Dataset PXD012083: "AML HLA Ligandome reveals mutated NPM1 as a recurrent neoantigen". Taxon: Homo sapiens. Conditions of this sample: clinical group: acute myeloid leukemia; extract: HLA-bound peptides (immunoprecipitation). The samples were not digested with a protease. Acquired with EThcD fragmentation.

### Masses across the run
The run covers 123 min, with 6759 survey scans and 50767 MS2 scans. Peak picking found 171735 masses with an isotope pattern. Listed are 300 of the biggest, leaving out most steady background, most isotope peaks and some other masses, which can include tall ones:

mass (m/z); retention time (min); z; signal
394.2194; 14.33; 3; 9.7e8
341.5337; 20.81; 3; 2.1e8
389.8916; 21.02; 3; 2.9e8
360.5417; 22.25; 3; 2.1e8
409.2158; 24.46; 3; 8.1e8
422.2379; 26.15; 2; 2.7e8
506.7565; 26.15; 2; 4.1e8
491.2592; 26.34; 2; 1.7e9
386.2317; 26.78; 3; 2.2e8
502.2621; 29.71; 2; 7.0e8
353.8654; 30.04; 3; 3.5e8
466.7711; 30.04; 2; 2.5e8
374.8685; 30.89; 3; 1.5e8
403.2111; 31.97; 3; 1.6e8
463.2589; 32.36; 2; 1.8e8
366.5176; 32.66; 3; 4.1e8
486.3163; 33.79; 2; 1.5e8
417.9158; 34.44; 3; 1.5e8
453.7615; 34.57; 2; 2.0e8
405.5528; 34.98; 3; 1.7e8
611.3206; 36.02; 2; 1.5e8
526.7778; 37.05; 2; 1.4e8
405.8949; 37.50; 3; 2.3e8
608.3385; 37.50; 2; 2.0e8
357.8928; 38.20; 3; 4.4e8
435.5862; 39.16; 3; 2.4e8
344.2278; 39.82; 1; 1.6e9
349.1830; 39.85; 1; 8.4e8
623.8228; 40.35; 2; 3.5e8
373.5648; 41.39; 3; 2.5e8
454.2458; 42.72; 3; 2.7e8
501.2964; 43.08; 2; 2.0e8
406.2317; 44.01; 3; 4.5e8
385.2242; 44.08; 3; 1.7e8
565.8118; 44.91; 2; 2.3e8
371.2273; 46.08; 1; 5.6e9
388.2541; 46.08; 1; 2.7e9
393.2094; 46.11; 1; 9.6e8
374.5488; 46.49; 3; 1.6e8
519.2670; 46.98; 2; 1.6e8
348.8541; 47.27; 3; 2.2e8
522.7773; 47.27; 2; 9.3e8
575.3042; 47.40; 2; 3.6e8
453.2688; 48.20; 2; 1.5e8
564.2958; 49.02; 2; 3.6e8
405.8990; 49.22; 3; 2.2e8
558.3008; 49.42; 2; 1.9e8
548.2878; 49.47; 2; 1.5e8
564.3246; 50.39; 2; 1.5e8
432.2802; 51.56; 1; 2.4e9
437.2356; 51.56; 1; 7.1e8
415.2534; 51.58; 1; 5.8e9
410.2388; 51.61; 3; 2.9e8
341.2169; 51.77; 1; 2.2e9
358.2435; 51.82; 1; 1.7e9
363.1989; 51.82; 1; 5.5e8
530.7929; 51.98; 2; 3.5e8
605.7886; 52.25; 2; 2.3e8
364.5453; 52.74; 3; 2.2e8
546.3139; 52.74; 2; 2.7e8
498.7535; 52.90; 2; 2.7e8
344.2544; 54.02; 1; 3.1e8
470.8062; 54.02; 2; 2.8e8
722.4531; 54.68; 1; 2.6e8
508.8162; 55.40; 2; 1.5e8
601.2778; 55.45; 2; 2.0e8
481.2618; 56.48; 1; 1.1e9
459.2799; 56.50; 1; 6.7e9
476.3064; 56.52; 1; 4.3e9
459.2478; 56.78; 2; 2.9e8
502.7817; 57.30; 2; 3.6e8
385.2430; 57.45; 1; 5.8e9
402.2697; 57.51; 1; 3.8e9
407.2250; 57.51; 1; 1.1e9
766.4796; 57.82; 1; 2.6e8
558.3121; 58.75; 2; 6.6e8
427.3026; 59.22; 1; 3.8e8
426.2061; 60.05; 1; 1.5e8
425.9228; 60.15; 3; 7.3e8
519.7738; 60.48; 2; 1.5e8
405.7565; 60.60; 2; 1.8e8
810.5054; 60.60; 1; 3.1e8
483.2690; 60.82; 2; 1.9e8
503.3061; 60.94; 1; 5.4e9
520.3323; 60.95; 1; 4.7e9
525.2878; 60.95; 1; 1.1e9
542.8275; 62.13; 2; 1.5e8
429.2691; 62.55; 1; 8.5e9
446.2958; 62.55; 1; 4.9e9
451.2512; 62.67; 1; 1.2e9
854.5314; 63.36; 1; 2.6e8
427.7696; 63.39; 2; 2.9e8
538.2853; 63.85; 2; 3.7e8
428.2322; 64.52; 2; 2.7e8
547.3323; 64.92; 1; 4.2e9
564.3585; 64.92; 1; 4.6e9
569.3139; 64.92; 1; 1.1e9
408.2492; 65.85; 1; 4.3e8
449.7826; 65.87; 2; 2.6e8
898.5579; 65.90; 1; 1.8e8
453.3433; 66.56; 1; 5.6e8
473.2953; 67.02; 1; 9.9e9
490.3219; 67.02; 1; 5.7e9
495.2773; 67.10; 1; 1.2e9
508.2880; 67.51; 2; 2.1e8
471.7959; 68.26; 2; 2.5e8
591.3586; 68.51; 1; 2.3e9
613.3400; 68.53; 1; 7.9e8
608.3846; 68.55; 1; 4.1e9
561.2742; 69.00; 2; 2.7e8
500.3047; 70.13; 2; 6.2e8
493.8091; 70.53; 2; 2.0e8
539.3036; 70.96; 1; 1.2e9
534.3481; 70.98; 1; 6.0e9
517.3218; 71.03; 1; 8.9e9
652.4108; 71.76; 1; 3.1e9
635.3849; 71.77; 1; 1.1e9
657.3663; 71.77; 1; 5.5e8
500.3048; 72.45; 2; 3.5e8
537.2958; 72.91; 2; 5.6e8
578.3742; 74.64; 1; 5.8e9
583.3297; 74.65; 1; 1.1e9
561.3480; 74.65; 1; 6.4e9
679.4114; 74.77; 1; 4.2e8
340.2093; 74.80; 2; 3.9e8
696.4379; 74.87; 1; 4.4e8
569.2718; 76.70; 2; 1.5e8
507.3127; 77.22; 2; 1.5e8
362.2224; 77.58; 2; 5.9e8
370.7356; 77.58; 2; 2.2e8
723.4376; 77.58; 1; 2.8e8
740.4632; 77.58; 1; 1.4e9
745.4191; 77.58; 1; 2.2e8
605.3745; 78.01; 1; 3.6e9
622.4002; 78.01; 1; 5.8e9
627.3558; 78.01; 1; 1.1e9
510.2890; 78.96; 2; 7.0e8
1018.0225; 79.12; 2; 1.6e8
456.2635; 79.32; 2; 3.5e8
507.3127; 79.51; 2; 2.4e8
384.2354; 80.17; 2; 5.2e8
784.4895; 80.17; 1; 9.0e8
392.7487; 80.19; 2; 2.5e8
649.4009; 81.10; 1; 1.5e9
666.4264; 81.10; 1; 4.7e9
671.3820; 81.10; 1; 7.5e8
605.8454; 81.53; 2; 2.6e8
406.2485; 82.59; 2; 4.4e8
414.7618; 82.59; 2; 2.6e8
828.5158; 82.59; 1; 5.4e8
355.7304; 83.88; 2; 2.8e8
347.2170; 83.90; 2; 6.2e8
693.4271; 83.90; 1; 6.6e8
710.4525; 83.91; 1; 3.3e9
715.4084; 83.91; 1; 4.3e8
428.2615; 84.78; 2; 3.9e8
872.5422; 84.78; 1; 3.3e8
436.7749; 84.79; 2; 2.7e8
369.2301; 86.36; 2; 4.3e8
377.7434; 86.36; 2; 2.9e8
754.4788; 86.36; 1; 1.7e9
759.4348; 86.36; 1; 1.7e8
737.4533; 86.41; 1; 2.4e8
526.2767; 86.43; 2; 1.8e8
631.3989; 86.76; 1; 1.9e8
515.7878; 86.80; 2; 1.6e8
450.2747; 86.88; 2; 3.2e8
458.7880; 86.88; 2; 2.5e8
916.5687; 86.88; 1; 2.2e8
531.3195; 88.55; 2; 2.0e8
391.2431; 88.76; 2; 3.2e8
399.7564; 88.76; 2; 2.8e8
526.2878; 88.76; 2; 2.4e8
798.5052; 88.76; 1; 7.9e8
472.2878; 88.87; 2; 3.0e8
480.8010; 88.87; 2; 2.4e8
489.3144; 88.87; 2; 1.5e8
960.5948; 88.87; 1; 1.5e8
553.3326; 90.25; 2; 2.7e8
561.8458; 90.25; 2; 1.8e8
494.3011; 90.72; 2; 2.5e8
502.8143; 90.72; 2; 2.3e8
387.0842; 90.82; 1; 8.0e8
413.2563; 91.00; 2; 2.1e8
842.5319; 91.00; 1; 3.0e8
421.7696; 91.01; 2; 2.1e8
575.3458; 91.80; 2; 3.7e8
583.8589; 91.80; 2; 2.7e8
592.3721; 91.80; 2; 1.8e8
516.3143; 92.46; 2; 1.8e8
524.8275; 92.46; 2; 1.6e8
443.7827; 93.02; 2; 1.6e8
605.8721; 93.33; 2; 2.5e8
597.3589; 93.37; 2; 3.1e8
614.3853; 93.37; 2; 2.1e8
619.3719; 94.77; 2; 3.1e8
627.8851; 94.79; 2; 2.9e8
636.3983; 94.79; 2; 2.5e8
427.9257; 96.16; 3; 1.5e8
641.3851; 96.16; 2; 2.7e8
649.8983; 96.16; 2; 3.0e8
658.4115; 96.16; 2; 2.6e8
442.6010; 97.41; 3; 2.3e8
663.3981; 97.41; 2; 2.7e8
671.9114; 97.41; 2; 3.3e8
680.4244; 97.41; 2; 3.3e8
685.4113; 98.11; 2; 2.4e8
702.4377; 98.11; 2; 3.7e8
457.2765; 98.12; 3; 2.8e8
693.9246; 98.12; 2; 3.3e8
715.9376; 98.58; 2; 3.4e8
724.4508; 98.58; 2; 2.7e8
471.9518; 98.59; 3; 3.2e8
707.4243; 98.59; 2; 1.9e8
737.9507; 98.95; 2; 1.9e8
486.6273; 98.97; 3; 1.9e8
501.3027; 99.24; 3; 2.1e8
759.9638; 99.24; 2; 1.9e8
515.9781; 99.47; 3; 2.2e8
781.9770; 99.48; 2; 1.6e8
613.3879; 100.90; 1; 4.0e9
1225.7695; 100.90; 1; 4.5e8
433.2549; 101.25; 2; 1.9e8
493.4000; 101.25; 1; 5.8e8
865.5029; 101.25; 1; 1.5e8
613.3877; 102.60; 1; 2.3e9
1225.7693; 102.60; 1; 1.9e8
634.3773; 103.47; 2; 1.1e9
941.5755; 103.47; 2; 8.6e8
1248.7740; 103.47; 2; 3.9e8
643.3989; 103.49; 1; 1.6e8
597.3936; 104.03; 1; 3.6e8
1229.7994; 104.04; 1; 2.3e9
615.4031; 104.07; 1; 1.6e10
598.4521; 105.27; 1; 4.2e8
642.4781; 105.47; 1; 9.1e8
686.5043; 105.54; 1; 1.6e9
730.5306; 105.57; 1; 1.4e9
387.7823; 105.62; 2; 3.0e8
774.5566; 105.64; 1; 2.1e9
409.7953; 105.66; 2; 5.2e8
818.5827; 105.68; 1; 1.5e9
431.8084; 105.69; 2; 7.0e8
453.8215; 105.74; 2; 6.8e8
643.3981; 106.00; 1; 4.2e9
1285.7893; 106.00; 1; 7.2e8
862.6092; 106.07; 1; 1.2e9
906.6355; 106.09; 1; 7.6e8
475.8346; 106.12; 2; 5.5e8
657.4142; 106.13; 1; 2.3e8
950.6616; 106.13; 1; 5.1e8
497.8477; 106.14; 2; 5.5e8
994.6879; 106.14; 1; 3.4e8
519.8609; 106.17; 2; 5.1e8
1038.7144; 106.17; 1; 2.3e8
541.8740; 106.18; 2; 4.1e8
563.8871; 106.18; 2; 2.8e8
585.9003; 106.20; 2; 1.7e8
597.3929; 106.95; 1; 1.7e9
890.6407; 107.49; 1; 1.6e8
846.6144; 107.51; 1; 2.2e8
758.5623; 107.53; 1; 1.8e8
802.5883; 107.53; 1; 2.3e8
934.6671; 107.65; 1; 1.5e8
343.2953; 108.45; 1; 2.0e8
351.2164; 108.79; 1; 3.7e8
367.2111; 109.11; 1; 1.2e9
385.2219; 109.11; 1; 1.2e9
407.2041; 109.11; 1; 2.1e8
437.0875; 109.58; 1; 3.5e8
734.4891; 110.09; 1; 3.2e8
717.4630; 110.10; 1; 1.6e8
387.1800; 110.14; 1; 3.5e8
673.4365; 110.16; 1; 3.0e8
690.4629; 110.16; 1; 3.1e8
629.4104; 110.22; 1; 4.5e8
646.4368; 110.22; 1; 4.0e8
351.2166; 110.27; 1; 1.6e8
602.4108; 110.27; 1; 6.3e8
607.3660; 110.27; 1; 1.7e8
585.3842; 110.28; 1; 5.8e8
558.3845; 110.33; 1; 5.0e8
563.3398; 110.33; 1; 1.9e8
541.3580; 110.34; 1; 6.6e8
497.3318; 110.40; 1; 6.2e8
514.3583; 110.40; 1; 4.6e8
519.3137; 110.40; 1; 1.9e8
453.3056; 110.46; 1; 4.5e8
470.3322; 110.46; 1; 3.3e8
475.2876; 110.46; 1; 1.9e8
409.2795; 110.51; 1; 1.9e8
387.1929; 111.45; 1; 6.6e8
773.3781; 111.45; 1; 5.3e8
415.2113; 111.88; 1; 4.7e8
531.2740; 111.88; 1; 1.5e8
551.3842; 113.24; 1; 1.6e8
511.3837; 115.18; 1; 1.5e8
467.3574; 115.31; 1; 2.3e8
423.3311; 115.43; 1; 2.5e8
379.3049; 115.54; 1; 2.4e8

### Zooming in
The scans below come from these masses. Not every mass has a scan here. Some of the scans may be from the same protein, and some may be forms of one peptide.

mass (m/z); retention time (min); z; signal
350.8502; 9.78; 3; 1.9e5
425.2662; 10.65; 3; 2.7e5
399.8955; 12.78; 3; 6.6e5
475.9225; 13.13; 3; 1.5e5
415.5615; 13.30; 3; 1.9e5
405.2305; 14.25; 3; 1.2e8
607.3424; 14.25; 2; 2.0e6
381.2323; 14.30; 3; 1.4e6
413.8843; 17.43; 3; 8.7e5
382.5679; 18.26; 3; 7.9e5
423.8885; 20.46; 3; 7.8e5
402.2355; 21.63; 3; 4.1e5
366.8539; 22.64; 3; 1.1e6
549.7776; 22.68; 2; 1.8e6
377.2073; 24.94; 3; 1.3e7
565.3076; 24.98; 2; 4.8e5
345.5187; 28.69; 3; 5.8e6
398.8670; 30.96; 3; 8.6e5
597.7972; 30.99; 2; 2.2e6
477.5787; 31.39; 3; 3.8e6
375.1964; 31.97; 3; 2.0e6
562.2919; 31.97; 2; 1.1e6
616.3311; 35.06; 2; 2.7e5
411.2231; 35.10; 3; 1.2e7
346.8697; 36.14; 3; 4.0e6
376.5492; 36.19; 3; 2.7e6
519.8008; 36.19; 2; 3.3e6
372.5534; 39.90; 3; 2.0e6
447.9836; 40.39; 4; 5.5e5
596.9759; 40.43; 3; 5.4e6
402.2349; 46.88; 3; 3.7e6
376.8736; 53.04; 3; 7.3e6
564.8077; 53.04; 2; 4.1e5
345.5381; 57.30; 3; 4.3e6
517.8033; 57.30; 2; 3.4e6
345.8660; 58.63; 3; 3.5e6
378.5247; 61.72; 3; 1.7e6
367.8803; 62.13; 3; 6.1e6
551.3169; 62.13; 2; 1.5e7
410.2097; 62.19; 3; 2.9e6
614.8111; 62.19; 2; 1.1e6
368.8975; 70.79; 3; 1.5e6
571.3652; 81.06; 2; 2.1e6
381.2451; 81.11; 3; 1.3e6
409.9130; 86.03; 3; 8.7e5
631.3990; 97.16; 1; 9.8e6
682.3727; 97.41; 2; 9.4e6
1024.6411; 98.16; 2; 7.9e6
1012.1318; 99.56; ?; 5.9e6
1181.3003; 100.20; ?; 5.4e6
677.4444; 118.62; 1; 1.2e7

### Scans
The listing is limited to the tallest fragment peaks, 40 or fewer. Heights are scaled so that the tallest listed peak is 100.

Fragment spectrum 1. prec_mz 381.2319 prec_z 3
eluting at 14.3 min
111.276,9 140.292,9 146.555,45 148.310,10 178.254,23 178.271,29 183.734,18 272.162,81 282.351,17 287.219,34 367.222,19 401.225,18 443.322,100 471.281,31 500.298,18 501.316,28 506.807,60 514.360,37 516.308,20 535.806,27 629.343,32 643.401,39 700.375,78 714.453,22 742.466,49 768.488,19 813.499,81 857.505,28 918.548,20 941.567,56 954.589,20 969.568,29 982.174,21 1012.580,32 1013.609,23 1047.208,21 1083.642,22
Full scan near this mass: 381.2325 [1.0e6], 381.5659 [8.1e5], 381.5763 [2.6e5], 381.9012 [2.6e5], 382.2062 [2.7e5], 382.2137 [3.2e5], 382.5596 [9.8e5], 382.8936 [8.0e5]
Call: RLRAEVAQAK (confident)
Ions assigned:
443.32	c3
813.50	c7
700.38	z7
506.81	c9^2
941.57	c8
742.47	c6
643.40	c5
514.36	c4
287.22	c2
629.34	z6
471.28	c8^2
969.57	z9
516.31	y5
500.30	z5
401.23	z4

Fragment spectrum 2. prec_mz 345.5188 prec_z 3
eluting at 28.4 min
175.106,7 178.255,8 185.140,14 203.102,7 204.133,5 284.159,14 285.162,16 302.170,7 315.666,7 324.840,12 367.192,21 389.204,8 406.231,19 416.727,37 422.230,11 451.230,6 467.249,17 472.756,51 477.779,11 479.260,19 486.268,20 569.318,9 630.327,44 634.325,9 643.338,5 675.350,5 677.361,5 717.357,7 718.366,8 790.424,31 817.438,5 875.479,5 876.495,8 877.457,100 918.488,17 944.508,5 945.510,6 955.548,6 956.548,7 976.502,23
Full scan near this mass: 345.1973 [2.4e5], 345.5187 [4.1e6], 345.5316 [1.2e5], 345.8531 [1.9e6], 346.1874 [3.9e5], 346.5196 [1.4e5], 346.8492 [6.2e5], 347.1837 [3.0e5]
Call: TTVSMPRSR (confident)
Ions assigned:
877.46	c8
630.33	z5
416.73	y7^2
790.42	c7
367.19	y6^2
406.23	c4
467.25	y8^2
918.49	z8+1
284.16	b3-18
634.33	c6
718.37	z6+1
389.20	b4
717.36	z6
203.10	b2
302.17	b3
175.11	a2
315.67	z5^2
817.44	z7+1

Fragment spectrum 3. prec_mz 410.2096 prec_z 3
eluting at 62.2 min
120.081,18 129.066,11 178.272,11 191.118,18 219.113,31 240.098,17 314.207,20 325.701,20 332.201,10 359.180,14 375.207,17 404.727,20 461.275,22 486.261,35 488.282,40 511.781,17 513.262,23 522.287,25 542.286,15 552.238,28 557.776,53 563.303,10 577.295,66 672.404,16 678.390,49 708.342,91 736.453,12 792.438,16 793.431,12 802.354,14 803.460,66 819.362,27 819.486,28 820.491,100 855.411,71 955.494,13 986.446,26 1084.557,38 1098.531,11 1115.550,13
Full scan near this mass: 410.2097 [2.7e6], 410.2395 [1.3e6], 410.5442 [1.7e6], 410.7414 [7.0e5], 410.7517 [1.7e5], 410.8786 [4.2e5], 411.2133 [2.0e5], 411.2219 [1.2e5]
Call: EQYNRFMKL (confident)
Ions assigned:
708.34	c5
855.41	c6
557.78	c8^2
678.39	z5
1084.56	z8+1
486.26	y7^2
552.24	c4
986.45	c7
522.29	z4
404.73	y6^2
120.08	Imm-F
240.10	b2-18
792.44	z6
542.29	z8^2
955.49	z7

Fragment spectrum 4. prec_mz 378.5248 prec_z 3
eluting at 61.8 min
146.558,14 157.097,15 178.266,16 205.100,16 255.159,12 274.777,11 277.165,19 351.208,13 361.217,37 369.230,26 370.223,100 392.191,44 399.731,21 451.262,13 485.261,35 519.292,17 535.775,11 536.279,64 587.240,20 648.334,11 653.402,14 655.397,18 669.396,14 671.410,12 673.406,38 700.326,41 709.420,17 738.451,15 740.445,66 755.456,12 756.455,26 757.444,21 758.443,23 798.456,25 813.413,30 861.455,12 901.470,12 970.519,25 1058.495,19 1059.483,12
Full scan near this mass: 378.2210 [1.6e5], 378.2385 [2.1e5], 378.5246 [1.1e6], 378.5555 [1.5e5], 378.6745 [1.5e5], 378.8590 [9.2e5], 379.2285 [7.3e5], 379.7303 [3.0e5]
Call: TMCPHILRY (confident)
Ions assigned:
700.33	c6
485.26	c8^2
813.41	c7
798.46	y6
399.73	y6^2
587.24	c5
205.10	a2
451.26	y3
351.21	y5^2
901.47	y7

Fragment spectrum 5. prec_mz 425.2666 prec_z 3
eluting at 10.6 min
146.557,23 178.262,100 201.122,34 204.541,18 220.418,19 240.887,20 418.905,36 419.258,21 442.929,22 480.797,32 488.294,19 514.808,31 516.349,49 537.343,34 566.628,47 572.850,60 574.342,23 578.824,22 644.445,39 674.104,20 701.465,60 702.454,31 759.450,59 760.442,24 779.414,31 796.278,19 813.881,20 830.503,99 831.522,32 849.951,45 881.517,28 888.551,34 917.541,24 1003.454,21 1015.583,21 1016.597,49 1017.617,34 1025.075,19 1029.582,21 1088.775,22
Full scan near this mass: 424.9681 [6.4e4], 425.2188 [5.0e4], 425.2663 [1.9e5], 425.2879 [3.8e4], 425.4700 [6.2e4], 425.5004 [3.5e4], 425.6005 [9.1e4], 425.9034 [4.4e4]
Call: SIIGKKGESVKK (confident)
Ions assigned:
830.50	c8
572.85	c11^2
701.47	c7
759.45	z7
516.35	c5
1016.60	c10
644.45	c6
201.12	b2
888.55	z8+1
537.34	y10^2
480.80	y9^2
917.54	c9
574.34	z5
419.26	precursor-18^3

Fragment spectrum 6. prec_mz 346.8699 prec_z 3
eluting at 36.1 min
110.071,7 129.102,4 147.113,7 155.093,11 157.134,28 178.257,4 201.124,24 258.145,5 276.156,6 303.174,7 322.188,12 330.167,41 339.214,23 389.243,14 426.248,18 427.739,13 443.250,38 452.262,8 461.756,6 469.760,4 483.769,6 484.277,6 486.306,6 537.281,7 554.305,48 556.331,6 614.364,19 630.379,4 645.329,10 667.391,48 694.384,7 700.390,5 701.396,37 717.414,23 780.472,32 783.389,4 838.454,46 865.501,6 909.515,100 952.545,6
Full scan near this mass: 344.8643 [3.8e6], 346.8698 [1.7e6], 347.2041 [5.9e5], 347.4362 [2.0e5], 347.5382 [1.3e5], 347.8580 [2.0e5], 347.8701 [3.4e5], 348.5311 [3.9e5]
Call: AIHSQLLEK (confident)
Ions assigned:
909.52	c8
554.31	c5
667.39	c6
838.45	z7
701.40	z6
780.47	c7
157.13	a2
339.21	c3
717.41	y6
614.36	z5
426.25	c4
389.24	y3
427.74	y7^2
322.19	b3
147.11	y1
537.28	b5
110.07	Imm-H
952.55	z8+1
486.31	z4
484.28	internal-QLLE
276.16	y2
700.39	y6-17
258.15	y2-18
630.38	y5
129.10	y1-18

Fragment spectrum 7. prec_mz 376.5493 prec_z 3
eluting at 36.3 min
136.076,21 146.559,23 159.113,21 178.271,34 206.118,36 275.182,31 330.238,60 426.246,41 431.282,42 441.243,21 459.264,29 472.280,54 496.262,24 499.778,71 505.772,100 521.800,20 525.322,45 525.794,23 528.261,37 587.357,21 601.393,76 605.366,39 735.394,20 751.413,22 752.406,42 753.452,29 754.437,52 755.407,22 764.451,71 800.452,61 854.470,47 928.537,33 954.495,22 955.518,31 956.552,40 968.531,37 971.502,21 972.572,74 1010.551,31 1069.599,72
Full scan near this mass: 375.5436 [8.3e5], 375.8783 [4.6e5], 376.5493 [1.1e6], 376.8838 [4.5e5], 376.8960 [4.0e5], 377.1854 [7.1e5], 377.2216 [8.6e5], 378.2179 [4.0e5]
Call: RTRIGYSFK (confident)
Ions assigned:
601.39	c5
499.78	c8^2
764.45	c6
854.47	z7
431.28	c3
426.25	c7^2
528.26	z4
275.18	c2
955.52	z8
954.50	y8-17
136.08	Imm-Y

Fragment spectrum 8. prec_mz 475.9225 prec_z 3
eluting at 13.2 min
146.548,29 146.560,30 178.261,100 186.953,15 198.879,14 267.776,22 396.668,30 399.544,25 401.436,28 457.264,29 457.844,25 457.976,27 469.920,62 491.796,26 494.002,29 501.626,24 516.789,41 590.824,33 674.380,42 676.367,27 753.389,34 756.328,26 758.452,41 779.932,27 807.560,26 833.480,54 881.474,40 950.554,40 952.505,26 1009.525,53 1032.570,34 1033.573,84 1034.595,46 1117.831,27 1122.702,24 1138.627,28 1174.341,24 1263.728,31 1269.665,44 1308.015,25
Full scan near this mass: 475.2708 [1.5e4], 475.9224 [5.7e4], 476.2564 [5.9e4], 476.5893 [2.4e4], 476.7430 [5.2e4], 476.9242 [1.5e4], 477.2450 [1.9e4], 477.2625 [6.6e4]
Call: ETFEKTKQKMR (likely)
Ions assigned:
1033.57	z8+1
469.92	precursor-18^3
1009.53	c8
674.38	z5
516.79	z8^2
881.47	c7
753.39	c6
1032.57	z8

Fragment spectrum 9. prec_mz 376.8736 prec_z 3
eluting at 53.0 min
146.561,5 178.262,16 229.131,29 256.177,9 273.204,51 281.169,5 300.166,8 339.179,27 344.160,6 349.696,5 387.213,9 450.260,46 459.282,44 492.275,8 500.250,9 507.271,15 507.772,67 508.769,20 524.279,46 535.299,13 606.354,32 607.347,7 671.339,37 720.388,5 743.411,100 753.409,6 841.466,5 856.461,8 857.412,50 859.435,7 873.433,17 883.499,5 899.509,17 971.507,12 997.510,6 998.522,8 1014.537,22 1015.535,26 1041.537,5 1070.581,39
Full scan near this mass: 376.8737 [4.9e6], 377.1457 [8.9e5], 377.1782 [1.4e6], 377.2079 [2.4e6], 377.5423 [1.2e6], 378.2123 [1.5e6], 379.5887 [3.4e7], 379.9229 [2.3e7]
Call: VRWFHRDL (confident)
Ions assigned:
743.41	c5
507.77	c7^2
273.20	c2
857.41	z6
450.26	c6^2
459.28	c3
671.34	z5
606.35	c4
1015.54	c7 M+1
1014.54	c7
873.43	y6
899.51	c6
507.27	z7^2
256.18	b2
387.21	z3
997.51	b7

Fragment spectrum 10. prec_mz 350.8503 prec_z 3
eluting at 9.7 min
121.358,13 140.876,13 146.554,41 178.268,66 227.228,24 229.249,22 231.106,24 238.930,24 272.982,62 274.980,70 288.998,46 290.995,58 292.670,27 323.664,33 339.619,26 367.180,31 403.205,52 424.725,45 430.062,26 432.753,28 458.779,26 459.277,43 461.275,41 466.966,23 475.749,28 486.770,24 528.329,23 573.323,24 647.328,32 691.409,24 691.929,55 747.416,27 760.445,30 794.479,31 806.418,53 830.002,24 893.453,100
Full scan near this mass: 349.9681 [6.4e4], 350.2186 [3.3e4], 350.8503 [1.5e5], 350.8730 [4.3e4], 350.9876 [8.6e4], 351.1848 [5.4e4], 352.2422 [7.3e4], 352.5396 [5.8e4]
Against scan 2, this peptide measures about 15.99 Da heavier. Shifted by that mass, divided by the ion's charge: scan 2's c7 to 806.42, c8 to 893.45, y7^2 to 424.73, z5^2 to 323.66.
Call: TTVSM[Oxidation]PRSR (confident)
Ions assigned:
893.45	c8
806.42	c7
424.73	y7^2
323.66	z5^2
647.33	z5+1
367.18	z6^2

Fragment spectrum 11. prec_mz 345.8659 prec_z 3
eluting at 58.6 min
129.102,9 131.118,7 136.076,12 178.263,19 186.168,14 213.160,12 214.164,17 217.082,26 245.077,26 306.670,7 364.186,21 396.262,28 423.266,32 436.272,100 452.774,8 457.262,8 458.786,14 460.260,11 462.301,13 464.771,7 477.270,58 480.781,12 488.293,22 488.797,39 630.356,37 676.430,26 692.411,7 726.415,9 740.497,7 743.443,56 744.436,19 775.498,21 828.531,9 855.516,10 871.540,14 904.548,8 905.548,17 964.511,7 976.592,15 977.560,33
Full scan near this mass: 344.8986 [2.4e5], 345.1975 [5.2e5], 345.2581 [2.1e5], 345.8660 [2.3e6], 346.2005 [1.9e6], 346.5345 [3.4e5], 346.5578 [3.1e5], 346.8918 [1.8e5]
Call: DEVRLLKY (confident)
Ions assigned:
436.27	c7^2
743.44	c6
630.36	c5
423.27	y3
396.26	y6^2
217.08	a2
676.43	z5
245.08	b2
775.50	z6
905.55	z7+1
871.54	c7
136.08	Imm-Y
726.42	b6
904.55	z7
452.77	z7^2

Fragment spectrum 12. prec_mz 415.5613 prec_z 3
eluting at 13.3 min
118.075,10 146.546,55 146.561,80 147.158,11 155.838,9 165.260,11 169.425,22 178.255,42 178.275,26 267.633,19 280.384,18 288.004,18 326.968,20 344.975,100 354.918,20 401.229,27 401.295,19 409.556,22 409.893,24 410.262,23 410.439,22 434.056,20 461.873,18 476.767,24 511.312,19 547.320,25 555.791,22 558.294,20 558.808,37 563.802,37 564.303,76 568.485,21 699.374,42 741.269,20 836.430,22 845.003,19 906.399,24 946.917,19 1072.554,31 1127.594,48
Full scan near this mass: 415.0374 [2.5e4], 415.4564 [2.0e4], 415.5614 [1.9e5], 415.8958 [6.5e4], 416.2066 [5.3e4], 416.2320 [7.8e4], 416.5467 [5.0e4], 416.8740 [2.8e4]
Call: RVHTGMRPYK (confident)
Ions assigned:
699.37	c6
1072.55	z9
547.32	z4
476.77	c8^2
409.89	precursor-17^3
410.26	c3
836.43	z7
409.56	precursor-18^3
558.29	c9^2
511.31	c4

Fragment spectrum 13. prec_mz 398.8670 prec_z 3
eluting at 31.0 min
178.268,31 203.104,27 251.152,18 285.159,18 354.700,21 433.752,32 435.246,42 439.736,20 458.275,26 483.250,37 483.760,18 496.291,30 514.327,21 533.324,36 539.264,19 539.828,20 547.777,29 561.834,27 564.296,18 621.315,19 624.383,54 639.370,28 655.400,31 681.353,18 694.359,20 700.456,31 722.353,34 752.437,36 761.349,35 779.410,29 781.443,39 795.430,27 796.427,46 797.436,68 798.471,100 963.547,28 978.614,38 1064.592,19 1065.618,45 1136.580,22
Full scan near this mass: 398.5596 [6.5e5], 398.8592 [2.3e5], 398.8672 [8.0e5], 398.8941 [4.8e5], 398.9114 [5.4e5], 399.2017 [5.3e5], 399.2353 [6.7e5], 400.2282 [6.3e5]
Call: NRFEGTRSEV (confident)
Ions assigned:
435.25	c3
483.25	c8^2
761.35	z7
722.35	c6
547.78	c9^2
439.74	c7^2
621.32	c5
539.26	b9^2
564.30	c4

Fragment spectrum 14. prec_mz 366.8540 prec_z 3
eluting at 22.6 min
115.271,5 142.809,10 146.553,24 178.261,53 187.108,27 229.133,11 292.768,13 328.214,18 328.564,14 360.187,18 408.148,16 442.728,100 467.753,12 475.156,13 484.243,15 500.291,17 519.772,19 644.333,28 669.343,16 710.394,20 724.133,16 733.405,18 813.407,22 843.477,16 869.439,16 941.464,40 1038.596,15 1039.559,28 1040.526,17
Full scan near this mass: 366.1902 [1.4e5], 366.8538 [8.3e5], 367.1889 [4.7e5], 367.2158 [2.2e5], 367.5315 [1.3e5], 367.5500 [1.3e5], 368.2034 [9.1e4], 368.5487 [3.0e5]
Call: DVAGPRPCQR (probable)
Ions assigned:
442.73	y8^2
941.46	c9
644.33	z5+1
187.11	a2
813.41	y7
710.39	c7
360.19	c4
869.44	z8+1

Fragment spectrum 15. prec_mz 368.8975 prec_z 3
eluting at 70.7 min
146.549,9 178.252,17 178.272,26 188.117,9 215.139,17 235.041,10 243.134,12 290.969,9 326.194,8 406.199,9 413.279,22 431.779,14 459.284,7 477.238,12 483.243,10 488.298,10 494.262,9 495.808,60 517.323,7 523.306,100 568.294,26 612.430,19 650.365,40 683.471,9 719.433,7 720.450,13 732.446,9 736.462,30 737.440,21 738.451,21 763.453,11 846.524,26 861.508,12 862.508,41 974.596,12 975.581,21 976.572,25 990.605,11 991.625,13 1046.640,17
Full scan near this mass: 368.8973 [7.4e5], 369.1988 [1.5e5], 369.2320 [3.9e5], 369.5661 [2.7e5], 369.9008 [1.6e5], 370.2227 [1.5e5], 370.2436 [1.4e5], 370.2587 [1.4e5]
Call: LEYARLVKL (confident)
Ions assigned:
495.81	c8^2
862.51	c7
650.37	c5
846.52	z7
975.58	z8
612.43	z5
215.14	a2
431.78	y7^2
477.24	b4
243.13	b2
861.51	c7-1
763.45	c6
990.61	c8
488.30	z8^2
683.47	z6
494.26	c4
406.20	b3

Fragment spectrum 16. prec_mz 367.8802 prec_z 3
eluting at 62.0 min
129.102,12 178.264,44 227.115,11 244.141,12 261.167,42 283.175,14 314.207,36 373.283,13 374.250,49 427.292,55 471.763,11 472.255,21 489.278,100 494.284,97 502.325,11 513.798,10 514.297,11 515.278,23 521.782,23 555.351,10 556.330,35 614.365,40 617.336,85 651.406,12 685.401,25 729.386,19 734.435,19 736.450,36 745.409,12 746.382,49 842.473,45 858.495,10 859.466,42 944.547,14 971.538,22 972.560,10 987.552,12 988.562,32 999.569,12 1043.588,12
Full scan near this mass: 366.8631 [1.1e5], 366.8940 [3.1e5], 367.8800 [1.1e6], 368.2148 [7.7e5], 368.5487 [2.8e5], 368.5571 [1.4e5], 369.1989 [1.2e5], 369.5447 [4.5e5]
Call: SRLDQELKL (confident)
Ions assigned:
489.28	c4
494.28	c8^2
617.34	c5
746.38	c6
374.25	c3
842.47	z7
859.47	c7
261.17	c2
614.37	z5
472.26	b4
729.39	z6
373.28	y3
987.55	c8
745.41	y6
244.14	b2
502.33	y4
227.12	b2-17
858.50	y7

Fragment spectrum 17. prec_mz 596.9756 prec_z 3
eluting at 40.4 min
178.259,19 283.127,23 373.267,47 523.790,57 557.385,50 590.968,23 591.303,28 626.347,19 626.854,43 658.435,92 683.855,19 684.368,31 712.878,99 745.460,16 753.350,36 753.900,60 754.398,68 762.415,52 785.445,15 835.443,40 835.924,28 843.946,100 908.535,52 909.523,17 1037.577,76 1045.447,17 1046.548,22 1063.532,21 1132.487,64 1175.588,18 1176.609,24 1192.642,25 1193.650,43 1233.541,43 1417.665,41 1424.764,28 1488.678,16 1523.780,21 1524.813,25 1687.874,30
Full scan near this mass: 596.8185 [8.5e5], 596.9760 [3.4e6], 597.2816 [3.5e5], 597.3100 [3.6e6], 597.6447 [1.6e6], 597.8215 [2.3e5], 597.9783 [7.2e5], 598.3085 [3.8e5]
Call: RKAAITSYEKSDGVYT (confident)
Ions assigned:
843.95	c15^2
712.88	c13^2
658.44	c6
1037.58	c9
754.40	b14^2 M+1
1132.49	z10
753.90	b14^2
908.54	c8
762.42	c14^2
557.39	c5
373.27	c3
1233.54	z11
626.85	c11^2
1417.67	z13
835.44	b15^2
753.35	z7
684.37	c12^2
1424.76	c13
591.30	precursor-17^3
590.97	precursor-18^3
283.13	y2
1045.45	z9
1488.68	z14
745.46	c7

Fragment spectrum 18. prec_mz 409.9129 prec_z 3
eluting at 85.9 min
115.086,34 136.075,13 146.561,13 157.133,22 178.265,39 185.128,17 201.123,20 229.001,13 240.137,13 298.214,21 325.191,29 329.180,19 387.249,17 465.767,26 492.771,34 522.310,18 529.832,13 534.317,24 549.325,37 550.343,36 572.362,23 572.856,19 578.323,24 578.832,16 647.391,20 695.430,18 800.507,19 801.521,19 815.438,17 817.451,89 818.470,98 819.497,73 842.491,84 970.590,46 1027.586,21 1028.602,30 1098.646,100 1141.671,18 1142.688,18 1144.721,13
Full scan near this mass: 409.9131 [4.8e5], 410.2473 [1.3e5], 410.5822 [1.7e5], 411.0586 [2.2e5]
Call: ALLPWPFKQK (confident)
Ions assigned:
1098.65	c9
817.45	z6
842.49	c7
970.59	c8
550.34	y4
1028.60	z8+1
465.77	y7^2
534.32	z4
157.13	a2
1027.59	z8
298.21	b3
647.39	y5
695.43	c6
522.31	y8^2
185.13	b2
387.25	z3

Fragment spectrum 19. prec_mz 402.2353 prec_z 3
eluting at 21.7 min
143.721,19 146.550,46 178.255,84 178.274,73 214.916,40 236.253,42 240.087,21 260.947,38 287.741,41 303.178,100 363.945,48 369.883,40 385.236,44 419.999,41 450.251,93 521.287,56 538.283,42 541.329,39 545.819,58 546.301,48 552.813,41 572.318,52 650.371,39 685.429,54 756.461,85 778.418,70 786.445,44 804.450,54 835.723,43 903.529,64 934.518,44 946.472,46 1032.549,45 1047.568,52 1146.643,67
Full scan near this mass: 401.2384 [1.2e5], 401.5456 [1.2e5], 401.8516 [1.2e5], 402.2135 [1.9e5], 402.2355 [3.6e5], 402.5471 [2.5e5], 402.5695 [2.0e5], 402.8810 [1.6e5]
Call: ERFAKERRL (confident)
Ions assigned:
303.18	c2
450.25	c3
756.46	z6
778.42	c6
903.53	z7
545.82	c8^2
521.29	c4
685.43	z5
934.52	c7

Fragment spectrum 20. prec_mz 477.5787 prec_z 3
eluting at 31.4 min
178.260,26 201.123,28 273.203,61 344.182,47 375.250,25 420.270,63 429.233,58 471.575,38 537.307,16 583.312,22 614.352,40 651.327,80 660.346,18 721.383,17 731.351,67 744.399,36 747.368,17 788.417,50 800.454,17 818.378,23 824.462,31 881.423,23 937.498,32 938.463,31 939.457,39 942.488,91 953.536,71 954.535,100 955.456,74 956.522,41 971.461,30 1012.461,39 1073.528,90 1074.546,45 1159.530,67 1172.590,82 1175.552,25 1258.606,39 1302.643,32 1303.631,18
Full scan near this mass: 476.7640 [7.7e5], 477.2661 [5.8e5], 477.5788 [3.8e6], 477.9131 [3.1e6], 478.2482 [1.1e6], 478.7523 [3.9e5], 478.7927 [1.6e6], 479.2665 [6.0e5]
Call: RVFGHSSGPMVEK (confident)
Ions assigned:
942.49	c9
1073.53	c10
1172.59	c11
651.33	c12^2
731.35	z7
1159.53	z11
420.27	c3
273.20	c2
788.42	c7
614.35	c5
1012.46	z10
1258.61	z12
471.58	precursor-18^3
971.46	y9
1175.55	y11
375.25	a3
818.38	z8
660.35	y6
747.37	y7

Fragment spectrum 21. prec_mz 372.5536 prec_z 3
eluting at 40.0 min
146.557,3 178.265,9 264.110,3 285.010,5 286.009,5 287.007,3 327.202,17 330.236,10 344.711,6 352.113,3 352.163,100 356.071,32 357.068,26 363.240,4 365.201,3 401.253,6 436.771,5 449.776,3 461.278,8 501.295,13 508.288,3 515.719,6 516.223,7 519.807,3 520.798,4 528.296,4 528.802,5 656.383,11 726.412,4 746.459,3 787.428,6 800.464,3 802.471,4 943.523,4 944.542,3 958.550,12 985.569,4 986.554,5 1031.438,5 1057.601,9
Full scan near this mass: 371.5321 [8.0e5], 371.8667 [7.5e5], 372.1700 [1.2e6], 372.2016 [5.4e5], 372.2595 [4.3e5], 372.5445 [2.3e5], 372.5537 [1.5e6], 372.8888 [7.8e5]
Call: RRMARLAEL (confident)
Ions assigned:
501.30	c8^2
656.38	z6
330.24	c2
461.28	c3
401.25	c6^2
787.43	z7
344.71	c5^2
436.77	c7^2
943.52	z8

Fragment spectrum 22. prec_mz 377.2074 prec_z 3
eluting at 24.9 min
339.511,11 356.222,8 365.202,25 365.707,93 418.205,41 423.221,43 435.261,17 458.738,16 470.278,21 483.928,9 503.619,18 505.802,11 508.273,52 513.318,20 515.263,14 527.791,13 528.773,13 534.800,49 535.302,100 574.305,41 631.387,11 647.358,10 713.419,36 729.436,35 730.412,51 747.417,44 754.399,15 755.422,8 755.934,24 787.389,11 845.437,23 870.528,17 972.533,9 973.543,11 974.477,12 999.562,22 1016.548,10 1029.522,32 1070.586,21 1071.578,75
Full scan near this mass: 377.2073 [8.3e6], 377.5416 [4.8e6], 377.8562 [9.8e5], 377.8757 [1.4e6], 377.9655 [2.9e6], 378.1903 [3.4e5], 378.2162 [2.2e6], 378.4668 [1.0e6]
Call: DERRRDAVI (confident)
Ions assigned:
365.71	c5^2
508.27	c8^2
730.41	c5
423.22	c6^2
574.31	c4
418.21	c3
713.42	z6
729.44	y6
845.44	c6
870.53	z7+1
435.26	z7^2
458.74	c7^2

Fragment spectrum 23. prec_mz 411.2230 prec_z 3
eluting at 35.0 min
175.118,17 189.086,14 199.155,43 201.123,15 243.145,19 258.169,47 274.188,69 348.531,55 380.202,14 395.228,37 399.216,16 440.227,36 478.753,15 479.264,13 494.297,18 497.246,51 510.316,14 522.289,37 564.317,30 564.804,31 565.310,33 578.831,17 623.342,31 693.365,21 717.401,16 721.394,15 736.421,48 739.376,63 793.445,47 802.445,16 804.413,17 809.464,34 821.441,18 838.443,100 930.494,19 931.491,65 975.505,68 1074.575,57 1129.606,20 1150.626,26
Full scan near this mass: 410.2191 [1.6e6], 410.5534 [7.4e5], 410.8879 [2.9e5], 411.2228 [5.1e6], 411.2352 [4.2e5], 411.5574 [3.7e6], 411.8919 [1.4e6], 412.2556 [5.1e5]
Call: STPHGLEVHVR (confident)
Ions assigned:
838.44	c8
274.19	y2
975.51	c9
739.38	c7
1074.58	c10
348.53	y9^3
497.25	c5
736.42	z6
258.17	z2
793.45	z7
395.23	z3
522.29	y9^2
440.23	c4
809.46	y7
565.31	z10^2 M+1
623.34	z5
564.80	z10^2
1129.61	z10+1
930.49	z8
494.30	z4
175.12	y1
510.32	y4
189.09	b2
479.26	internal-LEVH

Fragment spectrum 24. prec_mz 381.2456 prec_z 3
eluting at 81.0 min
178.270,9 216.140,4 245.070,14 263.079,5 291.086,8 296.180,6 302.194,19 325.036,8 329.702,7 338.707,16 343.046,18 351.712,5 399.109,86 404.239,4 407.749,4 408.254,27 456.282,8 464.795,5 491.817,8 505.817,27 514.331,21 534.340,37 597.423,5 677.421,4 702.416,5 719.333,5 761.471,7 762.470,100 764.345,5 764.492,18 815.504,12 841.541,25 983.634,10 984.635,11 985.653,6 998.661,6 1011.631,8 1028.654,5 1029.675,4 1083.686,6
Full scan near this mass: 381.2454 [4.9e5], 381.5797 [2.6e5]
Call: QRFPRILVL (confident)
Ions assigned:
505.82	b8^2
408.25	c6^2
841.54	z7
514.33	c8^2
302.19	c2
815.50	c6
456.28	b7^2
464.80	c7^2
351.71	c5^2
702.42	c5
597.42	z5
404.24	a3

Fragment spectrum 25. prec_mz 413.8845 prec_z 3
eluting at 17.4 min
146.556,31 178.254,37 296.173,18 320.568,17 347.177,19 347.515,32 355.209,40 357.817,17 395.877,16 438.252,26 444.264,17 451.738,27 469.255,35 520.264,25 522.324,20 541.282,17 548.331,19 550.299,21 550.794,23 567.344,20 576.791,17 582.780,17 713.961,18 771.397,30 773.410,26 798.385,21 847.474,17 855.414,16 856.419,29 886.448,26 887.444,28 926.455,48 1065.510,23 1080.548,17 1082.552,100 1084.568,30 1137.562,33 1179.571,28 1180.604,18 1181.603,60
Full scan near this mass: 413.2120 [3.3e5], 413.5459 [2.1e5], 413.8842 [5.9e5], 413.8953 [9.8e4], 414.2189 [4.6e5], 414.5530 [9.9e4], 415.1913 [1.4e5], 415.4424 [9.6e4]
Call: SLHNTPMGARR (confident)
Ions assigned:
1082.55	c10
926.46	c9
355.21	c3
469.26	c4
771.40	y7-17
887.44	z8 M+1
451.74	y8^2
886.45	z8
773.41	z7+1
520.26	y9^2
1065.51	b10
798.39	c7
347.18	y9^3
855.41	c8

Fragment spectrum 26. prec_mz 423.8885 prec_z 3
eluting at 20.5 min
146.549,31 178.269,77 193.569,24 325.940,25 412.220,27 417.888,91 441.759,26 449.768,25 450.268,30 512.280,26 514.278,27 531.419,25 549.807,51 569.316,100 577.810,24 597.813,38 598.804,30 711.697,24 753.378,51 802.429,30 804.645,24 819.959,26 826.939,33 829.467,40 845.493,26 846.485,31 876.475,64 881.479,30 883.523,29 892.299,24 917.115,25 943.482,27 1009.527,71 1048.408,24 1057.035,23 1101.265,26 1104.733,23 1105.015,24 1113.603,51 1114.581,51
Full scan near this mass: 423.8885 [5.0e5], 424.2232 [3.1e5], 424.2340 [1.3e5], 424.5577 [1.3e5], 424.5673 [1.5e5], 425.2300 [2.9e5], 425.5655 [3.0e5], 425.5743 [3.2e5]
Call: ETFEKTKQKM (confident)
Ions assigned:
569.32	c9^2
417.89	precursor-18^3
1009.53	c8
876.48	z7
753.38	c6
881.48	c7
512.28	z8^2

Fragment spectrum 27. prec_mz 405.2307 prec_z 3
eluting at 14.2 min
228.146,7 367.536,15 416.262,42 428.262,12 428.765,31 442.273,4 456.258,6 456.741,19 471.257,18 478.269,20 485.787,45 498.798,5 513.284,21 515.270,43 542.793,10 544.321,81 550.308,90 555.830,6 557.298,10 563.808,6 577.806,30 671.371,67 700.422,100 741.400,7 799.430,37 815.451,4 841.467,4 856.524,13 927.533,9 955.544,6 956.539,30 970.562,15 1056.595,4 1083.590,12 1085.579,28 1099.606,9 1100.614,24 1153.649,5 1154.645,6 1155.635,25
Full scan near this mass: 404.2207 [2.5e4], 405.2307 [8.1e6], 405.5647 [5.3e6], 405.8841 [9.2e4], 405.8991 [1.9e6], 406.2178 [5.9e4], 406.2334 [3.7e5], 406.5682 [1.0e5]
Call: LERQRRNEL (confident)
Ions assigned:
700.42	c5
550.31	c8^2
544.32	c4
671.37	z5
485.79	c7^2
515.27	z4
416.26	c3
799.43	z6
428.77	c6^2
956.54	z7+1
1085.58	z8+1
478.27	z7^2
367.54	y8^3
970.56	c7
856.52	c6
542.79	z8^2
1099.61	c8
815.45	y6

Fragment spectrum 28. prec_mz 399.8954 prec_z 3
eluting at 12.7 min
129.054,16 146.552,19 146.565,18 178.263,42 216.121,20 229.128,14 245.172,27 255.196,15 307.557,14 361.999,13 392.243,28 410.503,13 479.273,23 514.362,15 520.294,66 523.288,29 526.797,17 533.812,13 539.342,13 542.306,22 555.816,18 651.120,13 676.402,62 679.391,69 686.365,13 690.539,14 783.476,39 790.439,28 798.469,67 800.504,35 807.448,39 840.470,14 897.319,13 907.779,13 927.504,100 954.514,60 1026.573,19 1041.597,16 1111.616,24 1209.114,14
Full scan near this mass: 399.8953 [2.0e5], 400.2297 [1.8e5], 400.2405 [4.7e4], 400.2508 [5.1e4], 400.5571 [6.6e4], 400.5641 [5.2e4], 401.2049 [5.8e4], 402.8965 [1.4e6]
Call: ARFQRNHRL (confident)
Ions assigned:
927.50	c7
679.39	z5
520.29	c4
676.40	c5
954.51	z7
807.45	z6
523.29	z4
392.24	c3
790.44	c6
245.17	c2
542.31	c8^2
555.82	z8^2

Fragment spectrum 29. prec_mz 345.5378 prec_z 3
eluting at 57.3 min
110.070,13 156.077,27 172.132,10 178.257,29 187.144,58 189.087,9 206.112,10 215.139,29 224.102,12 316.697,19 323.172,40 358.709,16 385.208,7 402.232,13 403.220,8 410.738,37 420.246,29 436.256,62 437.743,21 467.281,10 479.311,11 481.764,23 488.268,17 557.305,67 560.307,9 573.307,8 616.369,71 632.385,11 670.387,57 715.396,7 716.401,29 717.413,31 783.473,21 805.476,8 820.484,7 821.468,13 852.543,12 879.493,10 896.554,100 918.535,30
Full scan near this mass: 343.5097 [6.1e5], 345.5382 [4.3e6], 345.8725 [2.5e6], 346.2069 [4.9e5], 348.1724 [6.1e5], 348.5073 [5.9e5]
Call: TLSTHLLIH (confident)
Ions assigned:
896.55	c8
616.37	z5
557.31	c5
187.14	a2
670.39	c6
410.74	y7^2
717.41	z6
918.54	z8+1
420.25	c4
215.14	b2
156.08	y1
783.47	c7
316.70	y5^2
110.07	Imm-H
479.31	z4
632.39	y5
467.28	y8^2
189.09	internal-ST
403.22	b4
385.21	b4-18

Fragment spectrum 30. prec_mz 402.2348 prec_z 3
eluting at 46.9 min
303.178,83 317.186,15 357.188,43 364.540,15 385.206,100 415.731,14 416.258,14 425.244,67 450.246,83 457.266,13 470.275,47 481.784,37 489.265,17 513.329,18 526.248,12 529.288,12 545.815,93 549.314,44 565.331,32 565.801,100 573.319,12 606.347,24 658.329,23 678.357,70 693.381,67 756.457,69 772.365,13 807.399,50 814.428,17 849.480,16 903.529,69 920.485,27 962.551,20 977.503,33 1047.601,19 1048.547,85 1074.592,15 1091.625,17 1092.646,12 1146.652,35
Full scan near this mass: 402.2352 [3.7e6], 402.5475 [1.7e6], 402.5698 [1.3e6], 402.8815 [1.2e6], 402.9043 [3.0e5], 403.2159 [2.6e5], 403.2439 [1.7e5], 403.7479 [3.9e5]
Call: ERFRSRLQL (confident)
Ions assigned:
545.82	c8^2
303.18	c2
450.25	c3
756.46	z6
903.53	z7
425.24	c6^2
693.38	c5
481.78	c7^2
606.35	c4
513.33	z4
849.48	c6

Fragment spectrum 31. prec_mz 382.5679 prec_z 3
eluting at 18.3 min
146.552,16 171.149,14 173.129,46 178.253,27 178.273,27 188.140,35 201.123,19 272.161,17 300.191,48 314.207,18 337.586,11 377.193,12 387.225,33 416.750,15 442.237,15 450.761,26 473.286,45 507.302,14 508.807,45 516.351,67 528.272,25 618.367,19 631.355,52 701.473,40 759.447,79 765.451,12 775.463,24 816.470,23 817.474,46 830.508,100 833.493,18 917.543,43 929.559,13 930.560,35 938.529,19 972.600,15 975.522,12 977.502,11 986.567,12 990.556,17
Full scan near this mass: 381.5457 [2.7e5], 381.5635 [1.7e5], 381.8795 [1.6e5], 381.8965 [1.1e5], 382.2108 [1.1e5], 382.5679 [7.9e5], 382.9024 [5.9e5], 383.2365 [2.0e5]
Against scan 5, this peptide measures about 128.10 Da lighter. The peaks in common include that scan's b2, c5, c7, c8 and c9. Shifted by that mass, divided by the ion's charge: that scan's c11^2 to 508.81 (c10^2 here), y9^2 to 416.75 (y8^2 here), y10^2 to 473.29 (y9^2 here), z7 to 631.36 (z6 here).
Call: SIIGKKGESVK (confident)
Ions assigned:
830.51	c8
759.45	z7
516.35	c5
631.36	z6
817.47	z8+1
173.13	a2
508.81	c10^2
473.29	y9^2
917.54	c9
701.47	c7
930.56	z9+1
450.76	b9^2
775.46	y7
816.47	z8
201.12	b2
314.21	b3
416.75	y8^2
929.56	z9

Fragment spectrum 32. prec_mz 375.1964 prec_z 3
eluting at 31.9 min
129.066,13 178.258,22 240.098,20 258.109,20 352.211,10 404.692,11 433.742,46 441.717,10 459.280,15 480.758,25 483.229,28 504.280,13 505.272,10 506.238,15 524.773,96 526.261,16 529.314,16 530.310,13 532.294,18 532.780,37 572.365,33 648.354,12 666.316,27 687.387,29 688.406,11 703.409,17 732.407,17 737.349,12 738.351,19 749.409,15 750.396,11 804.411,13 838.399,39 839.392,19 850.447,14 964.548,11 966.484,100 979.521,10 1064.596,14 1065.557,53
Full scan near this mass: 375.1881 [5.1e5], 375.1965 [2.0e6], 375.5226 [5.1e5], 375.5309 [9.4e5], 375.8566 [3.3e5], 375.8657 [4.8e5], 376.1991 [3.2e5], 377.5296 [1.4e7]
Call: EQYDLATKR (confident)
Ions assigned:
966.48	c8
433.74	y7^2
838.40	c7
572.37	z5
687.39	z6
666.32	c5
258.11	b2
240.10	b2-18
703.41	y6
459.28	z4
850.45	z7
737.35	c6
979.52	z8+1
352.21	y6^2

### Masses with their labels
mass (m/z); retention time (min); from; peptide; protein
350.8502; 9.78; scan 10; TTVSM[Oxidation]PRSR; NSD2
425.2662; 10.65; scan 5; SIIGKKGESVKK; PCBP2
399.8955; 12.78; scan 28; ARFQRNHRL; SMARCE1
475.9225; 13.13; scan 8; ETFEKTKQKMR (uncertain); MTBP, if the peptide is right
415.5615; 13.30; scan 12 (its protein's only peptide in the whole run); RVHTGMRPYK; ZNF586 (rests on one peptide)
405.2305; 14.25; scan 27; LERQRRNEL; MYC
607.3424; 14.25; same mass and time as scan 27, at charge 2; LERQRRNEL; MYC
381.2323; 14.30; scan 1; RLRAEVAQAK; ABT1
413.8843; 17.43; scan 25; SLHNTPMGARR; ABT1
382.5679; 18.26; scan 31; SIIGKKGESVK; PCBP2 (or a close relative)
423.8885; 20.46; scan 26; ETFEKTKQKM; MTBP
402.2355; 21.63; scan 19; ERFAKERRL; SND1
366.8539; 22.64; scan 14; DVAGPRPCQR; SMTN
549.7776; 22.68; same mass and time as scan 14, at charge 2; DVAGPRPCQR; SMTN
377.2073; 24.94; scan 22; DERRRDAVI; PI4KA
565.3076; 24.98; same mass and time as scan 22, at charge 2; DERRRDAVI; PI4KA
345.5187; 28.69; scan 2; TTVSMPRSR; NSD2
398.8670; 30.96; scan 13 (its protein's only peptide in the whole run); NRFEGTRSEV; ARHGAP10 (or a close relative) (rests on one peptide)
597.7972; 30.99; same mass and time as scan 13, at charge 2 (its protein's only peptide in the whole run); NRFEGTRSEV; ARHGAP10 (or a close relative) (rests on one peptide)
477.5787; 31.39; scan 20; RVFGHSSGPMVEK; FUNDC1
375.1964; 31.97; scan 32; EQYDLATKR; GOLPH3
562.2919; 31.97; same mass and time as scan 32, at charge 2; EQYDLATKR; GOLPH3
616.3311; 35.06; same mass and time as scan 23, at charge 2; STPHGLEVHVR; GFI1 (or a close relative)
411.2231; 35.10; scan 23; STPHGLEVHVR; GFI1 (or a close relative)
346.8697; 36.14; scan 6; AIHSQLLEK; PFDN1
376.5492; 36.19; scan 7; RTRIGYSFK; UTP6
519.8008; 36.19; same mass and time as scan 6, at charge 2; AIHSQLLEK; PFDN1
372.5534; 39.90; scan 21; RRMARLAEL; ANKLE2
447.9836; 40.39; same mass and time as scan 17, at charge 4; RKAAITSYEKSDGVYT; FCER1G
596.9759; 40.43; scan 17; RKAAITSYEKSDGVYT; FCER1G
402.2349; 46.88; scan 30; ERFRSRLQL; CEP95
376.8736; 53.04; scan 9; VRWFHRDL; PTPN6
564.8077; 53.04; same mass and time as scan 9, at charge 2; VRWFHRDL; PTPN6
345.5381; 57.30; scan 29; TLSTHLLIH; GFI1 (or a close relative)
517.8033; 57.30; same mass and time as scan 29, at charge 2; TLSTHLLIH; GFI1 (or a close relative)
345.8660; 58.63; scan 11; DEVRLLKY; NUP107
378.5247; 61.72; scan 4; TMCPHILRY; EIF3E
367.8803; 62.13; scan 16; SRLDQELKL; RPS9
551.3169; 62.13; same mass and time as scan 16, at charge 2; SRLDQELKL; RPS9
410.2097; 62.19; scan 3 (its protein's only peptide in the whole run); EQYNRFMKL; ZFC3H1 (rests on one peptide)
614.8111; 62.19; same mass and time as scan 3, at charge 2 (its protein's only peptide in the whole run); EQYNRFMKL; ZFC3H1 (rests on one peptide)
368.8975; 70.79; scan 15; LEYARLVKL; USP25
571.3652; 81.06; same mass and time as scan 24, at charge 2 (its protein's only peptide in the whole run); QRFPRILVL; USP21 (rests on one peptide)
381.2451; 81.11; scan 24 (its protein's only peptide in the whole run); QRFPRILVL; USP21 (rests on one peptide)
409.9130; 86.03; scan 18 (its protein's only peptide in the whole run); ALLPWPFKQK; TRAF3 (rests on one peptide)
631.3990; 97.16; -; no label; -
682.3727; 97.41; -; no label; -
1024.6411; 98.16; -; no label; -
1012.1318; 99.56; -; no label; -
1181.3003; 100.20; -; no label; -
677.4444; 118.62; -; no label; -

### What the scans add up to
- Scans 1 and 25: 2 peptides of Activator of basal transcription 1 (ABT1, Q9ULW3). These scans cover residues 124-134 and 170-179 of its 272 residues.
- Scans 5 and 31: 2 peptides of Poly(rC)-binding protein 2 (PCBP2, Q15366). These scans cover residues 27-38 of its 365 residues. 1 of the peptides could also come from a close relative.
- Scans 23 and 29: 2 peptides of Zinc finger protein Gfi-1 (GFI1, Q99684). These scans cover residues 265-275 and 326-334 of its 422 residues. Each could also come from a close relative.